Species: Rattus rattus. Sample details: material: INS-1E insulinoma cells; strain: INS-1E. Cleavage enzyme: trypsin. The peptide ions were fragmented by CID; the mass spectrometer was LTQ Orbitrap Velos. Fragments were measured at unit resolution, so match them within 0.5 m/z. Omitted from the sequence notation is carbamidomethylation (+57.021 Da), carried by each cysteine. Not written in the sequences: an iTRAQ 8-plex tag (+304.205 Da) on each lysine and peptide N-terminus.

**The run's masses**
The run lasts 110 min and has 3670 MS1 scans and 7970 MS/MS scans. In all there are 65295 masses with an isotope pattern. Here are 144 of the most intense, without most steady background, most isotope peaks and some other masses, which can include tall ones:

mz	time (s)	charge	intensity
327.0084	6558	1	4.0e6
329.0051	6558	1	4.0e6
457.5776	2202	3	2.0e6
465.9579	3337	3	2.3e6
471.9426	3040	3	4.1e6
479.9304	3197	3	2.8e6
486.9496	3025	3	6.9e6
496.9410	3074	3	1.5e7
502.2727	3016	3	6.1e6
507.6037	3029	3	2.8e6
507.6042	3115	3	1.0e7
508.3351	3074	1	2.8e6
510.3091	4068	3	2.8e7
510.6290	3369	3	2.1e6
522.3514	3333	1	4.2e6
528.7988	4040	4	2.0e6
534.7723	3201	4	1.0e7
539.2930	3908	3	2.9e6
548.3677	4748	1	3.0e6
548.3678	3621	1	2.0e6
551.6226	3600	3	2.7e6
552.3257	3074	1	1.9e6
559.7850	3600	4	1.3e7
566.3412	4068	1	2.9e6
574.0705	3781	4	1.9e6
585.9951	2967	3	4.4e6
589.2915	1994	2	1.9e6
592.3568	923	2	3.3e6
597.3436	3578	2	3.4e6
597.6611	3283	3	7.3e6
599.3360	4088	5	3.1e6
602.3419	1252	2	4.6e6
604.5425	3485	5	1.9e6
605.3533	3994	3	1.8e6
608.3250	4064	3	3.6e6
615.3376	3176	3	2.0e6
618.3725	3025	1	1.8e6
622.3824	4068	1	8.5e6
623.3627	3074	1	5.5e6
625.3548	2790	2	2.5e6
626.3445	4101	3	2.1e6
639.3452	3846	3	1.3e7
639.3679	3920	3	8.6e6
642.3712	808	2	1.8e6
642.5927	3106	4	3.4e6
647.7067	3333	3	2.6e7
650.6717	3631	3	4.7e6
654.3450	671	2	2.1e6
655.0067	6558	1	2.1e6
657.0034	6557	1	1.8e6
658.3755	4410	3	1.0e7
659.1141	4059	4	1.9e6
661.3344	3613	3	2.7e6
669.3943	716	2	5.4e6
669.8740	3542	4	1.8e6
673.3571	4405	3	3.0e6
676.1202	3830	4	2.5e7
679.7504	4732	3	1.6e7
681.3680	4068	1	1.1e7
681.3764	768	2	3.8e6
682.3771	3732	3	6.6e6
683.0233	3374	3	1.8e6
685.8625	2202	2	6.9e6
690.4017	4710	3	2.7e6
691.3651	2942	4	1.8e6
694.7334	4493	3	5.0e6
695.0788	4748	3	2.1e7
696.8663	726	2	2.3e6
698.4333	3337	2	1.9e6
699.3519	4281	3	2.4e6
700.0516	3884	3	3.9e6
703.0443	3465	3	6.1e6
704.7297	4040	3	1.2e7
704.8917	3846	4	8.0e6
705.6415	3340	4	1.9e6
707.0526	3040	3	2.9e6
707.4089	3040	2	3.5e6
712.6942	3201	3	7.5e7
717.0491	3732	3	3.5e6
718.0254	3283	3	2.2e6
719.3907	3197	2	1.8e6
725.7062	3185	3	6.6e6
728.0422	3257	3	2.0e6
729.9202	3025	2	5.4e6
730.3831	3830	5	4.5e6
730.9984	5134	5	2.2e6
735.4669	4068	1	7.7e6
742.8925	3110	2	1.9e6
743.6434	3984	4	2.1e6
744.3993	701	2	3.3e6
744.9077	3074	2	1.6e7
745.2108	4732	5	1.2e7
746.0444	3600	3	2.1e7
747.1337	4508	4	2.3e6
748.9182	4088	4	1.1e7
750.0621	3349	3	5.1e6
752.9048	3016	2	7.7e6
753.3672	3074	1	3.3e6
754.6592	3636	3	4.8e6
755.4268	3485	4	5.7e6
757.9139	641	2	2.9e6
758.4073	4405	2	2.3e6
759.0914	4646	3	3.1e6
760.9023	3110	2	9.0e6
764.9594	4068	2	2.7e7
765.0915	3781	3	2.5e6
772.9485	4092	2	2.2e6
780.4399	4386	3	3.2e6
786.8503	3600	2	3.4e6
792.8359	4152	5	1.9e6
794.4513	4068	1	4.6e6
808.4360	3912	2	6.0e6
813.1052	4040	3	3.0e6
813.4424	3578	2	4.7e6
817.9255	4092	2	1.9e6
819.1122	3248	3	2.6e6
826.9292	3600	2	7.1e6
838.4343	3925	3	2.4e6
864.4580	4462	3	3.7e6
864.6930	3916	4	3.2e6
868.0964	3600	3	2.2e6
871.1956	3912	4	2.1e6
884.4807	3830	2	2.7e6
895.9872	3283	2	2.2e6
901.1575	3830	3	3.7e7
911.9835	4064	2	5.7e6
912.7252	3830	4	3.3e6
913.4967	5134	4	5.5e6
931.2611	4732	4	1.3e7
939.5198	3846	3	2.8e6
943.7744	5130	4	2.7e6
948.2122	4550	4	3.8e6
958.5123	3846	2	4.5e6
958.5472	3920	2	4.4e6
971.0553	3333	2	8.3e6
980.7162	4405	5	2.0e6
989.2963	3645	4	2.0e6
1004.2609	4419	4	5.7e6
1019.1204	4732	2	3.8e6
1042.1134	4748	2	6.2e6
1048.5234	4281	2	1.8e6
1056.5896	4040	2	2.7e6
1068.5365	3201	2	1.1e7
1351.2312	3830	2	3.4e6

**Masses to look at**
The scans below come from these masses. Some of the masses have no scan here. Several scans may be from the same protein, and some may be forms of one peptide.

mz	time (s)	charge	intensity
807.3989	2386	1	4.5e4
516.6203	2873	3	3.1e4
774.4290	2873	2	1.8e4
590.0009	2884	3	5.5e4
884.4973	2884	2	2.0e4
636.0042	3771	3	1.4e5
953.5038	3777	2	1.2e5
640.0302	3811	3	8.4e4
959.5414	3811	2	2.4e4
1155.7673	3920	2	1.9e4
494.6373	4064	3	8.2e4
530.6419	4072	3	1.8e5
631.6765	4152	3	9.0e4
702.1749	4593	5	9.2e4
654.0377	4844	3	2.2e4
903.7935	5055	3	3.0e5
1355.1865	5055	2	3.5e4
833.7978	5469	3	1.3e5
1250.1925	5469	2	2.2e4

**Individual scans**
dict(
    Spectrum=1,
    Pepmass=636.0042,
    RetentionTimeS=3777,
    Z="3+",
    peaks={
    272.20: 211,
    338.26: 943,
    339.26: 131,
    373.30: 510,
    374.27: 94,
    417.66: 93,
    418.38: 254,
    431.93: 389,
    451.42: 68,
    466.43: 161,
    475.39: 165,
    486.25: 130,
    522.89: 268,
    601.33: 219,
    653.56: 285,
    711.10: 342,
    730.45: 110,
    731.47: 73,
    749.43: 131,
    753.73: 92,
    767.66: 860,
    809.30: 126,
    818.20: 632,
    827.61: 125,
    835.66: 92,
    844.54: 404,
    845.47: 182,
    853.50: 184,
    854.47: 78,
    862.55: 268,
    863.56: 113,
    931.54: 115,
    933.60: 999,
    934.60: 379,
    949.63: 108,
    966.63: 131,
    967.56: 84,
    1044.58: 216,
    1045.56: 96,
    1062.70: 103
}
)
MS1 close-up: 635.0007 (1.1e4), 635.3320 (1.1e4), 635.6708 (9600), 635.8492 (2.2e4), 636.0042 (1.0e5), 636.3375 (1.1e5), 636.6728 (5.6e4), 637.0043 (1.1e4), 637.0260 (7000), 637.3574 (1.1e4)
Leading candidate: LGCNISINEDITPR (99%)
Source protein: AMSH-like protease (Stambpl1, M0RA63, Rattus norvegicus)
Explained peaks: 272.20 [y2], 373.30 [y3], 374.27 [y3 isotope], 418.38 [b1], 431.93 [b5^2], 475.39 [b2], 486.25 [y4], 522.89 [y9^2 or b7-H2O^2], 601.33 [y5], 653.56 [b9^2], 711.10 [b10^2], 730.45 [y6], 749.43 [b4], 767.66 [b11^2], 818.20 [b12^2], 844.54 [y7 or b5-H2O], 862.55 [b5], 863.56 [b5 isotope], 931.54 [b6-H2O], 949.63 [b6], 1044.58 [y9], 1045.56 [y9 isotope], 1062.70 [b7]

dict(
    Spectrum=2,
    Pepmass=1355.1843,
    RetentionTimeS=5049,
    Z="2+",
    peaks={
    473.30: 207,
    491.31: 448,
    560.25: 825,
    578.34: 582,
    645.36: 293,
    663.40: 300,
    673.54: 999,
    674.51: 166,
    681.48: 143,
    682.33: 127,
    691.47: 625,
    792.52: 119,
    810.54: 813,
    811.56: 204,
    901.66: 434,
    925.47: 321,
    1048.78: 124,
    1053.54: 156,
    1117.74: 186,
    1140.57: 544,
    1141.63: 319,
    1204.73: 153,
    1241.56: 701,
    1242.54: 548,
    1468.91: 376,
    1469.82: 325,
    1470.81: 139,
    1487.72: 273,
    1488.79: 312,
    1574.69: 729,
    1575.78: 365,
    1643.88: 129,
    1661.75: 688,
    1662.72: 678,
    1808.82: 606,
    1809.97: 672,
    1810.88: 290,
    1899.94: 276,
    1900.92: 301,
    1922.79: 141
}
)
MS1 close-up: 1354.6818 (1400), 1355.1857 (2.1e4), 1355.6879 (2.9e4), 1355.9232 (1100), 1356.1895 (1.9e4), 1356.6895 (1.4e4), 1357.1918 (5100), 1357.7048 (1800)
Leading candidate: SVSLPIFSSFVTSQDENSASFR (99%)
Source protein: Ribosomal L1 domain-containing protein 1 (Rsl1d1, A0A0G2JY68, Rattus norvegicus)
Explained peaks: 473.30 [b2-H2O], 491.31 [b2], 578.34 [b3], 663.40 [a4 or y6-H2O], 673.54 [b4-H2O], 674.51 [b4-H2O isotope], 681.48 [y6], 691.47 [b4], 792.52 [y7-H2O], 810.54 [y7], 811.56 [y7 isotope], 901.66 [b6], 925.47 [y8], 1048.78 [b7], 1053.54 [y9], 1117.74 [b8-H2O], 1140.57 [y10], 1141.63 [y10 isotope], 1204.73 [b9-H2O], 1241.56 [y11], 1242.54 [y11 isotope], 1468.91 [b11], 1469.82 [b11 isotope], 1487.72 [y13], 1488.79 [y13 isotope], 1574.69 [y14], 1575.78 [y14 isotope], 1661.75 [y15], 1662.72 [y15 isotope], 1808.82 [y16], 1809.97 [y16 isotope], 1899.94 [b15], 1900.92 [b15 isotope]

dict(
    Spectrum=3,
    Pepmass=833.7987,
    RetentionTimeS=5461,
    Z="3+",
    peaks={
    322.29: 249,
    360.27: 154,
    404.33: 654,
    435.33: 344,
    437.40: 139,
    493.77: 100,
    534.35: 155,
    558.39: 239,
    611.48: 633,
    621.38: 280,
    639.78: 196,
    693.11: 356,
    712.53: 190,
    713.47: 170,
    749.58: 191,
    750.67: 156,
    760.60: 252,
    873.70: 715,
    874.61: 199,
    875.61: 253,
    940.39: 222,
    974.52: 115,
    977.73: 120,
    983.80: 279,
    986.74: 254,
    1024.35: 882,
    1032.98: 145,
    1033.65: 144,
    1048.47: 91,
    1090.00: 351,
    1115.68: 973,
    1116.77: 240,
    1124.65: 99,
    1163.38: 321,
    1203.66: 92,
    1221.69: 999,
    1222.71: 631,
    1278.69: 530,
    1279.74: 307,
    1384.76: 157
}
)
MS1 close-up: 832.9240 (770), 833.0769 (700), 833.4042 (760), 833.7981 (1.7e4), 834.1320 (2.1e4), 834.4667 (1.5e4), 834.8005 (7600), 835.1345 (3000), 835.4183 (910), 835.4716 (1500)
Leading candidate: VPTTGIIEYPFDLQSVIFR (99%)
Source protein: Guanine nucleotide-binding protein G(q) subunit alpha (Gnaq, P82471, Rattus norvegicus)
Explained peaks: 322.29 [y2], 404.33 [b1], 435.33 [y3], 437.40 [b6^2], 534.35 [y4], 558.39 [b8^2], 611.48 [y10^2], 621.38 [y5], 639.78 [b9^2], 693.11 [y11^2], 749.58 [y6], 760.60 [b5], 873.70 [b6], 874.61 [b6 isotope], 940.39 [b14^2], 974.52 [b15-H2O^2], 977.73 [y8], 983.80 [b15^2], 986.74 [b7], 1024.35 [b16-H2O^2], 1032.98 [b16^2], 1048.47 [y18^2], 1090.00 [b17^2], 1115.68 [b8], 1116.77 [b8 isotope], 1124.65 [y9], 1163.38 [b18^2], 1203.66 [y10-H2O], 1221.69 [y10], 1222.71 [y10 isotope], 1278.69 [b9], 1279.74 [b9 isotope], 1384.76 [y11]

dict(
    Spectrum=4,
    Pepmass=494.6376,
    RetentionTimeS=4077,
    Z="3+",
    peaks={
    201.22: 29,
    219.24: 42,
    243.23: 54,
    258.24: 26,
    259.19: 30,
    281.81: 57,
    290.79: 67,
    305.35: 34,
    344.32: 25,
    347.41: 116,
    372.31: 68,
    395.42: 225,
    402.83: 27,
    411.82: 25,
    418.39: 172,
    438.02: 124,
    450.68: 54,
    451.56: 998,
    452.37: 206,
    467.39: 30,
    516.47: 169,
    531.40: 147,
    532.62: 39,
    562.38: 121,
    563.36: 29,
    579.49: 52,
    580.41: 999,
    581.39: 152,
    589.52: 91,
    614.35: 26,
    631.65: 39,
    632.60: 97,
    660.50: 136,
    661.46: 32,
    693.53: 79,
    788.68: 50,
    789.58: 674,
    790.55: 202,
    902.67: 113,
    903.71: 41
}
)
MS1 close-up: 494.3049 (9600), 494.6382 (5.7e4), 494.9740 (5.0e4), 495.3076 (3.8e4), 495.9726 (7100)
Leading candidate: ILEEIEK (40%) / LLEEIEK (40%) / ILEELEK (10%) / LLEELEK (10%)
I/L variants: identical fragment masses.
Source protein: Calmodulin regulated spectrin-associated protein family, member 3 (Camsap3, A0A8I6AHT4, Rattus norvegicus) (or a close relative)
Explained peaks, taking the likeliest candidate: 290.79 [y2^2], 347.41 [y3^2], 395.42 [b4^2], 402.83 [y4-H2O^2], 411.82 [y4^2], 418.39 [b1], 451.56 [y1 or b5^2], 467.39 [y5-H2O^2], 516.47 [b6^2], 531.40 [b2], 562.38 [y2-H2O], 563.36 [y2-H2O isotope], 580.41 [y2], 581.39 [y2 isotope], 632.60 [a3], 660.50 [b3], 661.46 [b3 isotope], 693.53 [y3], 789.58 [b4], 790.55 [b4 isotope], 902.67 [b5], 903.71 [b5 isotope]

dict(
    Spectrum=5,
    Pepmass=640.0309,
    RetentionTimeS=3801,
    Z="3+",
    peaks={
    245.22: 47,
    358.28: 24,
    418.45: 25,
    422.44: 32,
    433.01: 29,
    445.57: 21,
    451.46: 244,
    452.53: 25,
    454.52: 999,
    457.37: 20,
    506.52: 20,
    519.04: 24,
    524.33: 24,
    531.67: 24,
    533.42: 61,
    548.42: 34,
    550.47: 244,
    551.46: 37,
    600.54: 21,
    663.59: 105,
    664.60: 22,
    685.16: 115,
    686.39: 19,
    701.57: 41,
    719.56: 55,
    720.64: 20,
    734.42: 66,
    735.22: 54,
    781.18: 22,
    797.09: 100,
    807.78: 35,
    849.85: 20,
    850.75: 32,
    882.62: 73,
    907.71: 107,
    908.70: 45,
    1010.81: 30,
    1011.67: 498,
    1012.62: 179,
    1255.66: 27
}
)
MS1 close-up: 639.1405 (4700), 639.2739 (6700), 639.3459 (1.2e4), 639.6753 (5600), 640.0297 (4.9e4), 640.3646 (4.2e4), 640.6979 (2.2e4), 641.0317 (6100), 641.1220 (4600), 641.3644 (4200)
Leading candidate: LDVSYEPM(ox)IVK (99%)
Source protein: RCR-type E3 ubiquitin transferase (Mycbp2, A0A8I6A2N3, Rattus norvegicus)
Explained peaks: 418.45 [b1], 433.01 [b5-H2O^2], 451.46 [y1], 452.53 [y1 isotope], 454.52 [y5^2], 519.04 [y6^2], 533.42 [b2], 550.47 [y2], 551.46 [y2 isotope], 600.54 [y7^2], 663.59 [y3], 664.60 [y3 isotope], 685.16 [b9^2], 701.57 [b4-H2O], 719.56 [b4], 720.64 [b4 isotope], 734.42 [b10^2], 882.62 [b5], 907.71 [y5], 908.70 [y5 isotope], 1011.67 [b6], 1012.62 [b6 isotope], 1255.66 [b8]

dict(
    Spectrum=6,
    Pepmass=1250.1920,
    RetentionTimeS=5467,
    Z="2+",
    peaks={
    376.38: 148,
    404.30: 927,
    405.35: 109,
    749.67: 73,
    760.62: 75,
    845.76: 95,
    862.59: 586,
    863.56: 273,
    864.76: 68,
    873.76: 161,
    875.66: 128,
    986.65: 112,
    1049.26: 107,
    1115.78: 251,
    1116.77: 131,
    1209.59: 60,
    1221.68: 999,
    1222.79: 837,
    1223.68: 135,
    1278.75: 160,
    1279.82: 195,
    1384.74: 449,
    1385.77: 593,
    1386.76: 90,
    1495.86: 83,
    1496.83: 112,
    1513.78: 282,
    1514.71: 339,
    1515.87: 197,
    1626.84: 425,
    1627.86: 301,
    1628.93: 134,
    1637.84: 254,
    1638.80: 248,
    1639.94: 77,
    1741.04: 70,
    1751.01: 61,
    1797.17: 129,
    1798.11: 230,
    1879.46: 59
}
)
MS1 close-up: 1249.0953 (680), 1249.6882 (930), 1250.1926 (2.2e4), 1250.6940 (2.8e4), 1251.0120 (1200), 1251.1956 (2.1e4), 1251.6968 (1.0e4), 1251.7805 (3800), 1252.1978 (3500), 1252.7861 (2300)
Same neutral mass as scan 3, in a different charge state and at about the same time. Recurring here: that scan's b1, b5, b7, b8, b9, y6, y10 and y11.
Leading candidate: VPTTGIIEYPFDLQSVIFR (99%)
Source protein: Guanine nucleotide-binding protein G(q) subunit alpha (Gnaq, P82471, Rattus norvegicus)
Explained peaks: 376.38 [a1], 404.30 [b1], 405.35 [b1 isotope], 749.67 [y6], 760.62 [b5], 862.59 [y7], 863.56 [y7 isotope], 986.65 [b7], 1115.78 [b8], 1116.77 [b8 isotope], 1221.68 [y10], 1222.79 [y10 isotope], 1278.75 [b9], 1384.74 [y11], 1495.86 [y12-H2O], 1496.83 [y12-NH3], 1513.78 [y12], 1626.84 [y13], 1627.86 [y13 isotope], 1637.84 [b12], 1638.80 [b12 isotope], 1751.01 [b13], 1797.17 [y15]

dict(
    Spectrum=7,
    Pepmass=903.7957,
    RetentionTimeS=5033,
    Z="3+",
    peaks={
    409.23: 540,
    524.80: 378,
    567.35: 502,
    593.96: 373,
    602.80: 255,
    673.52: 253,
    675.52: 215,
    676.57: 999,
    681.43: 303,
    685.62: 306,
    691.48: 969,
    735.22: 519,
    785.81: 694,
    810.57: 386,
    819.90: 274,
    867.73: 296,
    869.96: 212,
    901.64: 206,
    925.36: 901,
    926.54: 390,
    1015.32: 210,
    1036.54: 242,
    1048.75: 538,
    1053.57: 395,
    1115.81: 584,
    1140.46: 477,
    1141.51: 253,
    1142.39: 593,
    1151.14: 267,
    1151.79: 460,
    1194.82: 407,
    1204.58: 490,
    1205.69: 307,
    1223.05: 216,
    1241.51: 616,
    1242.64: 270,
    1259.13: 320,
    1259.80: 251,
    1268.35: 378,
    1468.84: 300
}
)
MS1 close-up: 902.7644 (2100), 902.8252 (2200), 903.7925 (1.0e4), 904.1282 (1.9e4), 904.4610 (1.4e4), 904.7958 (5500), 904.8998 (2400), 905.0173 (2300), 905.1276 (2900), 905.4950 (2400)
The same neutral mass as scan 2, at another charge and at about the same time. The peaks in common include that scan's b7, b11, y6, y7, y8, y9, y10 and y11.
Leading candidate: SVSLPIFSSFVTSQDENSASFR (99%)
Source protein: Ribosomal L1 domain-containing protein 1 (Rsl1d1, A0A0G2JY68, Rattus norvegicus)
Explained peaks: 409.23 [y3], 567.35 [y5], 673.52 [b4-H2O], 681.43 [y6], 691.48 [b4], 735.22 [b11^2], 785.81 [b12^2], 810.57 [y7], 819.90 [b13-H2O^2], 901.64 [b6], 925.36 [y8], 926.54 [y8 isotope], 1015.32 [b16^2], 1036.54 [y9-NH3], 1048.75 [b7], 1053.57 [y9], 1115.81 [b18^2], 1140.46 [y10], 1141.51 [y10 isotope], 1142.39 [b19-H2O^2], 1194.82 [b20^2], 1241.51 [y11], 1242.64 [y11 isotope], 1259.13 [b21-H2O^2], 1268.35 [b21^2], 1468.84 [b11]

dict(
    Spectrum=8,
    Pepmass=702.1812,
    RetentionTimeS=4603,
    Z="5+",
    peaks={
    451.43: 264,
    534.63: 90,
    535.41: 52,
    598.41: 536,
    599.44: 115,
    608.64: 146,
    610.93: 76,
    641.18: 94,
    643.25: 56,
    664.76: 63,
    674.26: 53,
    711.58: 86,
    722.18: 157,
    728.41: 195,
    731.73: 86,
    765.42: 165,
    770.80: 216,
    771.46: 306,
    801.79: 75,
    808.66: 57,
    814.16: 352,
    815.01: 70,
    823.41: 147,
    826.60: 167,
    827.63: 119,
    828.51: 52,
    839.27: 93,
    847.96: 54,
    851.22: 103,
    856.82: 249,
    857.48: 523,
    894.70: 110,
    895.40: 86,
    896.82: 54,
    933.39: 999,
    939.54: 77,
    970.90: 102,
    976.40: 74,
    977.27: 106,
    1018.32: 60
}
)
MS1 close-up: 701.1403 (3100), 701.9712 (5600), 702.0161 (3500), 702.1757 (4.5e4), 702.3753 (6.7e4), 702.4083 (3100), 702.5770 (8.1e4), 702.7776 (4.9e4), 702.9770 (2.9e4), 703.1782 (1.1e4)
Leading candidate: KFVHLLDQSDQDFQEELDLM(ox)K (90%)
Source protein: IQ motif containing GTPase activating protein 1 (Iqgap1, A0A8I6AJK7, Rattus norvegicus)
Explained peaks: 451.43 [y1], 598.41 [y2], 599.44 [y2 isotope], 641.18 [b11^3], 674.26 [b6^2], 711.58 [y3], 728.41 [b13^3], 731.73 [b7^2], 808.66 [y4-H2O], 814.16 [b15^3], 826.60 [y4], 839.27 [b9^2], 894.70 [b17^3], 896.82 [b10^2], 939.54 [y5], 970.90 [b19^3], 1018.32 [b12^2]

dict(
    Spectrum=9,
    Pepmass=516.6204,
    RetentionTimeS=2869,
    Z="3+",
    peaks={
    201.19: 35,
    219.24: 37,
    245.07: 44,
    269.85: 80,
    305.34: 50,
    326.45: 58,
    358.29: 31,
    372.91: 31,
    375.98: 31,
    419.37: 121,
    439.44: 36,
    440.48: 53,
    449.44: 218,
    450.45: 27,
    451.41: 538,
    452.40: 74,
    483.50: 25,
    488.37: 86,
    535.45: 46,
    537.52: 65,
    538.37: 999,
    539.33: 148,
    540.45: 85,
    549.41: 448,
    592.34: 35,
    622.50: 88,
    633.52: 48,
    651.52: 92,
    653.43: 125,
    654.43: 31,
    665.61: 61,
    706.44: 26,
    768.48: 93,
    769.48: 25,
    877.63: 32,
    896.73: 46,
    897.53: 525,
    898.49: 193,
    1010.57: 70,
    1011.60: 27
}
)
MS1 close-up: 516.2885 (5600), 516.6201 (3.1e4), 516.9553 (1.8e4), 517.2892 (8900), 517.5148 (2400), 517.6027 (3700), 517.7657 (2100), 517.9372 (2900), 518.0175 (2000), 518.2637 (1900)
Leading candidate: NSFDELSK (99%)
Source protein: E3 ubiquitin-protein ligase UBR4 (Ubr4, Q2TL32, Rattus norvegicus)
Explained peaks: 269.85 [y2^2], 326.45 [y3^2], 419.37 [b1], 439.44 [y5-H2O^2], 449.44 [b5^2], 451.41 [y1], 452.40 [y1 isotope], 488.37 [b2-H2O], 538.37 [y2], 539.33 [y2 isotope], 549.41 [b7^2], 633.52 [y3-H2O], 651.52 [y3], 653.43 [b3], 654.43 [b3 isotope], 768.48 [b4], 769.48 [b4 isotope], 877.63 [y5-H2O], 897.53 [b5], 898.49 [b5 isotope], 1010.57 [b6], 1011.60 [b6 isotope]

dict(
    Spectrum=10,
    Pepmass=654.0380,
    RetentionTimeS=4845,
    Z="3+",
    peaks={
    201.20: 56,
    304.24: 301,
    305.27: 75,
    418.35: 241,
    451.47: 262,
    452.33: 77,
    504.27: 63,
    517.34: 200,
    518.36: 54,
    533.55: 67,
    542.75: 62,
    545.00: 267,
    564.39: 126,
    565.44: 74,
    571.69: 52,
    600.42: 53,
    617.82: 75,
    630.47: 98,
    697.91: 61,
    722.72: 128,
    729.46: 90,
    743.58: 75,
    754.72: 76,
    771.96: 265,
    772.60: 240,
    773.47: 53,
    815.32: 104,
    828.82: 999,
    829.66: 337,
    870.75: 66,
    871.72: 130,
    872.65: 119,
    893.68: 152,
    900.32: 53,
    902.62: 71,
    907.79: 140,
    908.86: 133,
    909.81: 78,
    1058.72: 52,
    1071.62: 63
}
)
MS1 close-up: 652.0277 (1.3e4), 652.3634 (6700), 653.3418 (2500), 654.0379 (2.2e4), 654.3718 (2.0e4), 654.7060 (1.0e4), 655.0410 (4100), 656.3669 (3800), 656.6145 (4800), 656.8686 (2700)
Leading candidate: LVILEGELERAEER (99%)
Source protein: Tropomyosin alpha-4 chain (Tpm4, P09495, Rattus norvegicus)
Explained peaks: 304.24 [y2], 418.35 [b1], 504.27 [y4], 517.34 [b2], 518.36 [b2 isotope], 545.00 [y9^2], 600.42 [y10-H2O^2], 630.47 [b3], 722.72 [y12^2], 743.58 [b4], 771.96 [y13^2], 828.82 [b12^2], 893.68 [b13^2], 902.62 [y7], 1058.72 [b7], 1071.62 [y9-NH3]

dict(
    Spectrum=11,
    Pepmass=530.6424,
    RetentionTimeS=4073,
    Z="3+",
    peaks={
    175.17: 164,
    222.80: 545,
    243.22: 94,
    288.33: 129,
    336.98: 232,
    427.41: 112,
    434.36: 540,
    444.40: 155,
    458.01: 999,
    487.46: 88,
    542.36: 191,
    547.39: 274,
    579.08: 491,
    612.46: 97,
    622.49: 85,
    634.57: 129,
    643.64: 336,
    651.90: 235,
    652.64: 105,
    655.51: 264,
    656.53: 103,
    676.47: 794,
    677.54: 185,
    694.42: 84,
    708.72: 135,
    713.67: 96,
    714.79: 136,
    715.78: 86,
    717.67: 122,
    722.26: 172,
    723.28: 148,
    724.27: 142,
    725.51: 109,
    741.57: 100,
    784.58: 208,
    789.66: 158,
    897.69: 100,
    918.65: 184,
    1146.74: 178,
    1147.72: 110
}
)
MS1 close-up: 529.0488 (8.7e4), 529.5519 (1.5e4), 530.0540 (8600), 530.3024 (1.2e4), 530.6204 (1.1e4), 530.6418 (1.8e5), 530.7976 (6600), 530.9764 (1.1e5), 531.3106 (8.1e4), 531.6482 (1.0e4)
Leading candidate: ELELELDRLR (99%)
Source protein: Protein HEXIM1 (Hexim1, Q5M9G1, Rattus norvegicus)
Explained peaks: 175.17 [y1], 222.80 [y3^2], 288.33 [y2], 336.98 [y5^2], 427.41 [y3-NH3], 434.36 [b1], 444.40 [y3], 458.01 [y7^2], 542.36 [y4-NH3], 547.39 [b2], 579.08 [y9^2], 651.90 [b8^2], 655.51 [y5-NH3], 656.53 [y5-NH3 isotope], 676.47 [b3], 677.54 [b3 isotope], 708.72 [b9^2], 789.66 [b4], 918.65 [b5], 1146.74 [b7], 1147.72 [b7 isotope]

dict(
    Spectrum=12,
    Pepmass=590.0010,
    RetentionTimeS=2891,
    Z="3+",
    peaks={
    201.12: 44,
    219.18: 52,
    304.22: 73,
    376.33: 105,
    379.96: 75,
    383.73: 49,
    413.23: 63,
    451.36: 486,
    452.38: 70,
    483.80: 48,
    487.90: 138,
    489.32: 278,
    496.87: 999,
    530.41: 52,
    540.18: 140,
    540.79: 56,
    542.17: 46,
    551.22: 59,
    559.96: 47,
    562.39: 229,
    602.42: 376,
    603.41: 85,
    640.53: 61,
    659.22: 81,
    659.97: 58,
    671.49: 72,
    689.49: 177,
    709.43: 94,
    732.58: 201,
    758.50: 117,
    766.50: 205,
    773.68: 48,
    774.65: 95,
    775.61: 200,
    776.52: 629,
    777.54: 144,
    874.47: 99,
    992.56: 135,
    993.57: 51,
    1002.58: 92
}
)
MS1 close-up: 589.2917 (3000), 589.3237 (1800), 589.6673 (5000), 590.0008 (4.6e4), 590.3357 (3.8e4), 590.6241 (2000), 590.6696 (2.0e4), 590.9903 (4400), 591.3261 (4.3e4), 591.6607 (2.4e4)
Leading candidate: ALLSSPEGEEK (99%)
Source protein: RCR-type E3 ubiquitin transferase (Mycbp2, A0A8I6A2N3, Rattus norvegicus)
Explained peaks: 376.33 [b1], 379.96 [b5-H2O^2], 383.73 [y4^2], 451.36 [y1], 452.38 [y1 isotope], 487.90 [y6-H2O^2], 489.32 [b2], 496.87 [y6^2], 530.41 [b8^2], 540.18 [y7^2], 562.39 [y2-H2O], 602.42 [b3], 603.41 [b3 isotope], 640.53 [y9^2], 659.22 [b10^2], 671.49 [b4-H2O], 689.49 [b4], 709.43 [y3], 758.50 [b5-H2O], 766.50 [y4], 776.52 [b5], 777.54 [b5 isotope], 992.56 [y6], 993.57 [y6 isotope], 1002.58 [b7]

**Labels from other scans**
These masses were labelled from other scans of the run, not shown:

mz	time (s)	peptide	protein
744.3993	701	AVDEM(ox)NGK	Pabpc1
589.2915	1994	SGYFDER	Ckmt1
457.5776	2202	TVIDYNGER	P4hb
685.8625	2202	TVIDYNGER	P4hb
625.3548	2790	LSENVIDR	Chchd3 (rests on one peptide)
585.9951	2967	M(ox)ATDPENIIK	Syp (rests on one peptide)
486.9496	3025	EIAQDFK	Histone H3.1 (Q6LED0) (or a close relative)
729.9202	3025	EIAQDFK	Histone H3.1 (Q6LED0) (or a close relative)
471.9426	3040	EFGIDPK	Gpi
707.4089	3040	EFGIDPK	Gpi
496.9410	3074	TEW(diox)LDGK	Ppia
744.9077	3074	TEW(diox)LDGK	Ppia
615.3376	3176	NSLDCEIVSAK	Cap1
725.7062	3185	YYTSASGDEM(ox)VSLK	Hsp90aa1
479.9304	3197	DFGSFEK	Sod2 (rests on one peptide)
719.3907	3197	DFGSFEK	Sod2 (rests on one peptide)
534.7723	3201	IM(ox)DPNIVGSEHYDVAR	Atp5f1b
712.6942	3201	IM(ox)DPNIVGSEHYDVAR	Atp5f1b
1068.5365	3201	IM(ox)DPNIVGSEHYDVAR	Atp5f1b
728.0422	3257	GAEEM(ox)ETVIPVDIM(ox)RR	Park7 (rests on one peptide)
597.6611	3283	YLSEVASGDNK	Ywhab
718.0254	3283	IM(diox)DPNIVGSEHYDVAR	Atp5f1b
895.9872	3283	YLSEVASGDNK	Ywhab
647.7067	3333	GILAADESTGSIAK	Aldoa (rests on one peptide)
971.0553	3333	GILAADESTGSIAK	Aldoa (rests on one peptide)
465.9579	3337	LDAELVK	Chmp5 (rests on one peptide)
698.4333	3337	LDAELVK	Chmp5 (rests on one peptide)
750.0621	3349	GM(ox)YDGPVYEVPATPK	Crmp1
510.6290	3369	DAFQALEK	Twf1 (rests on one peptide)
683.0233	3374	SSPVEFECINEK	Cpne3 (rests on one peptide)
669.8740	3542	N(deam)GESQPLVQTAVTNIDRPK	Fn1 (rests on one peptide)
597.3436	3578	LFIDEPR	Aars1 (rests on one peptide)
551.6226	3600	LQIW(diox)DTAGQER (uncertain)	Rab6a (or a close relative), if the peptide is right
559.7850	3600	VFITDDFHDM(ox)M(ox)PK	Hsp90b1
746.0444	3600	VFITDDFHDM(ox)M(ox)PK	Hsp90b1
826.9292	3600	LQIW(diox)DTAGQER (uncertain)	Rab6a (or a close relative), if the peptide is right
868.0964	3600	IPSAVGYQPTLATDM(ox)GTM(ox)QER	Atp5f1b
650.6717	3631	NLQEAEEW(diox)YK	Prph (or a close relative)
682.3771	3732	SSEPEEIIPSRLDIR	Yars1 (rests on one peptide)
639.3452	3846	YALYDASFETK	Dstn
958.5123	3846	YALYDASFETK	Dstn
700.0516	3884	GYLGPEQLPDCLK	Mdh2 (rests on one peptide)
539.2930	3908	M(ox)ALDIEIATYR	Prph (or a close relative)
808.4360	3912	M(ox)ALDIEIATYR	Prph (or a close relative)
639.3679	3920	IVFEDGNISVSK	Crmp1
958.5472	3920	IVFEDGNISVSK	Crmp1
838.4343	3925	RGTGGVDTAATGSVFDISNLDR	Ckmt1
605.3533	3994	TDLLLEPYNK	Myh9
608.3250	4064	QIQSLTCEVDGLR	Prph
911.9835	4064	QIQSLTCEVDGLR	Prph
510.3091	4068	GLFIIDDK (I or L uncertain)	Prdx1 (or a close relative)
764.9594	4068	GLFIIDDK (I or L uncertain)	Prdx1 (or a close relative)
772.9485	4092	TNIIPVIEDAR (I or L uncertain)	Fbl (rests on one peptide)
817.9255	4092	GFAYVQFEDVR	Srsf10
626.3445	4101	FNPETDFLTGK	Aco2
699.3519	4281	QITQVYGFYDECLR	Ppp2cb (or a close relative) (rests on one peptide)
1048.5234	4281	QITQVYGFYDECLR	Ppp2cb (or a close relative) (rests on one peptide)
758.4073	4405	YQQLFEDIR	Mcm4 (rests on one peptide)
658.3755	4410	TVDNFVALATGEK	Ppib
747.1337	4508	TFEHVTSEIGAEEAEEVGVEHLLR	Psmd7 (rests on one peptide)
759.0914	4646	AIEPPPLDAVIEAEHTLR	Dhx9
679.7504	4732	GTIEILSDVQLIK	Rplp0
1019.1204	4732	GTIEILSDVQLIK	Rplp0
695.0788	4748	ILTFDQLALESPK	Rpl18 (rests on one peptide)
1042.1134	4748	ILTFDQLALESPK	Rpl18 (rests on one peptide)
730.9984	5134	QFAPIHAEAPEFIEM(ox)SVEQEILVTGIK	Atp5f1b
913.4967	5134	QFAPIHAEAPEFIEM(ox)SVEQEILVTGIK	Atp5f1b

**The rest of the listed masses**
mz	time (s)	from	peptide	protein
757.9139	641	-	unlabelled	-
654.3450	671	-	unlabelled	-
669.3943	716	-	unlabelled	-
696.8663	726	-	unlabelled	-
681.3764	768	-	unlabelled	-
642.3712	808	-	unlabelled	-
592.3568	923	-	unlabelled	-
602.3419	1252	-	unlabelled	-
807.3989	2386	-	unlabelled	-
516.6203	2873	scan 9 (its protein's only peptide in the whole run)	NSFDELSK	Ubr4 (rests on one peptide)
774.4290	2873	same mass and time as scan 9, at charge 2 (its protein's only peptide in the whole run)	NSFDELSK	Ubr4 (rests on one peptide)
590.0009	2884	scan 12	ALLSSPEGEEK	Mycbp2
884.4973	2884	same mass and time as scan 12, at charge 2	ALLSSPEGEEK	Mycbp2
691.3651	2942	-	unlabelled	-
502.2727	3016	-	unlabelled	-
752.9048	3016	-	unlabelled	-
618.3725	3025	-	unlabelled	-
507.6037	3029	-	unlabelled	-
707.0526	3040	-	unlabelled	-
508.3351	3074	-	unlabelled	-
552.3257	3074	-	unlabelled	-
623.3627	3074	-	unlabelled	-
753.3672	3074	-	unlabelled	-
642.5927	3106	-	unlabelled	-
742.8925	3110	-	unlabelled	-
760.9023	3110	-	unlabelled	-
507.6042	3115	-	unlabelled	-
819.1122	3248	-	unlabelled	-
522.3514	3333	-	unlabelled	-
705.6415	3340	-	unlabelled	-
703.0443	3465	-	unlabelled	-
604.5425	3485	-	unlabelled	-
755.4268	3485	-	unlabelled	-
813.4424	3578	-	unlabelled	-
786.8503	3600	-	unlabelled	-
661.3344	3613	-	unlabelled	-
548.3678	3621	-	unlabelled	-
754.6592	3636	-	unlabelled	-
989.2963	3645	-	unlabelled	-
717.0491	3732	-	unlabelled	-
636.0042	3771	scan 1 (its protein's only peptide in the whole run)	LGCNISINEDITPR	Stambpl1 (rests on one peptide)
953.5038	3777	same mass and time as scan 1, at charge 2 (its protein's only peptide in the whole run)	LGCNISINEDITPR	Stambpl1 (rests on one peptide)
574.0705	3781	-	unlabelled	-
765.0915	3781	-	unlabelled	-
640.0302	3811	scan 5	LDVSYEPM(ox)IVK	Mycbp2
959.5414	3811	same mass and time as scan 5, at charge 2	LDVSYEPM(ox)IVK	Mycbp2
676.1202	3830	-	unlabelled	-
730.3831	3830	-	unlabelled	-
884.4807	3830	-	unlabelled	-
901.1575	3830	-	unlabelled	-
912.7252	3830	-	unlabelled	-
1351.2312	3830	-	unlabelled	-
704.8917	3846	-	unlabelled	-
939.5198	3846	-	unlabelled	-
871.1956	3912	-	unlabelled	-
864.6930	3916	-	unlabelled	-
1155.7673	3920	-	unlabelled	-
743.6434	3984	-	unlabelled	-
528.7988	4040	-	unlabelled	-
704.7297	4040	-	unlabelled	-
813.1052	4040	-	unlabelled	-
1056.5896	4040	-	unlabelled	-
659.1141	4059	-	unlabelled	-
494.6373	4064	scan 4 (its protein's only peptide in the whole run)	ILEEIEK (I or L uncertain)	Camsap3 (or a close relative) (rests on one peptide)
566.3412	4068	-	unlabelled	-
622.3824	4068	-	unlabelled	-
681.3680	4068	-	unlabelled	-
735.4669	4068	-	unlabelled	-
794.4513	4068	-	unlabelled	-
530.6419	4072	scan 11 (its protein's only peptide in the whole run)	ELELELDRLR	Hexim1 (rests on one peptide)
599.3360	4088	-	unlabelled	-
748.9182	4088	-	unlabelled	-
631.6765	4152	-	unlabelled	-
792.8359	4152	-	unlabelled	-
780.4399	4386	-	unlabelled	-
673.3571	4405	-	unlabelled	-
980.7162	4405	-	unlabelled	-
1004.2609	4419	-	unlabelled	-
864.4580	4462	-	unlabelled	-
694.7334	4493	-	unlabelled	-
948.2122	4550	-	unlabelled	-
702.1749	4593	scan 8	KFVHLLDQSDQDFQEELDLM(ox)K	Iqgap1
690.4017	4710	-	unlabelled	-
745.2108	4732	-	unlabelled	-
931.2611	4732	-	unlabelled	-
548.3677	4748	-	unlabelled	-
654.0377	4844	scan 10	LVILEGELERAEER	Tpm4
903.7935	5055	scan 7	SVSLPIFSSFVTSQDENSASFR	Rsl1d1
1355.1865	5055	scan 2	SVSLPIFSSFVTSQDENSASFR	Rsl1d1
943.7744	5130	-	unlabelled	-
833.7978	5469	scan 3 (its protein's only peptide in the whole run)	VPTTGIIEYPFDLQSVIFR	Gnaq (rests on one peptide)
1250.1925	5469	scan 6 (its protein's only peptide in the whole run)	VPTTGIIEYPFDLQSVIFR	Gnaq (rests on one peptide)
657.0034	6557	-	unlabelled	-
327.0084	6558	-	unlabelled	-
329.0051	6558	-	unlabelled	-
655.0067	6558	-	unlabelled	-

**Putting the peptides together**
- Scans 5 and 12: 2 peptides of RCR-type E3 ubiquitin transferase (Mycbp2, A0A8I6A2N3, Rattus norvegicus). These scans cover residues 2470-2480 and 4118-4128 of its 4865 residues.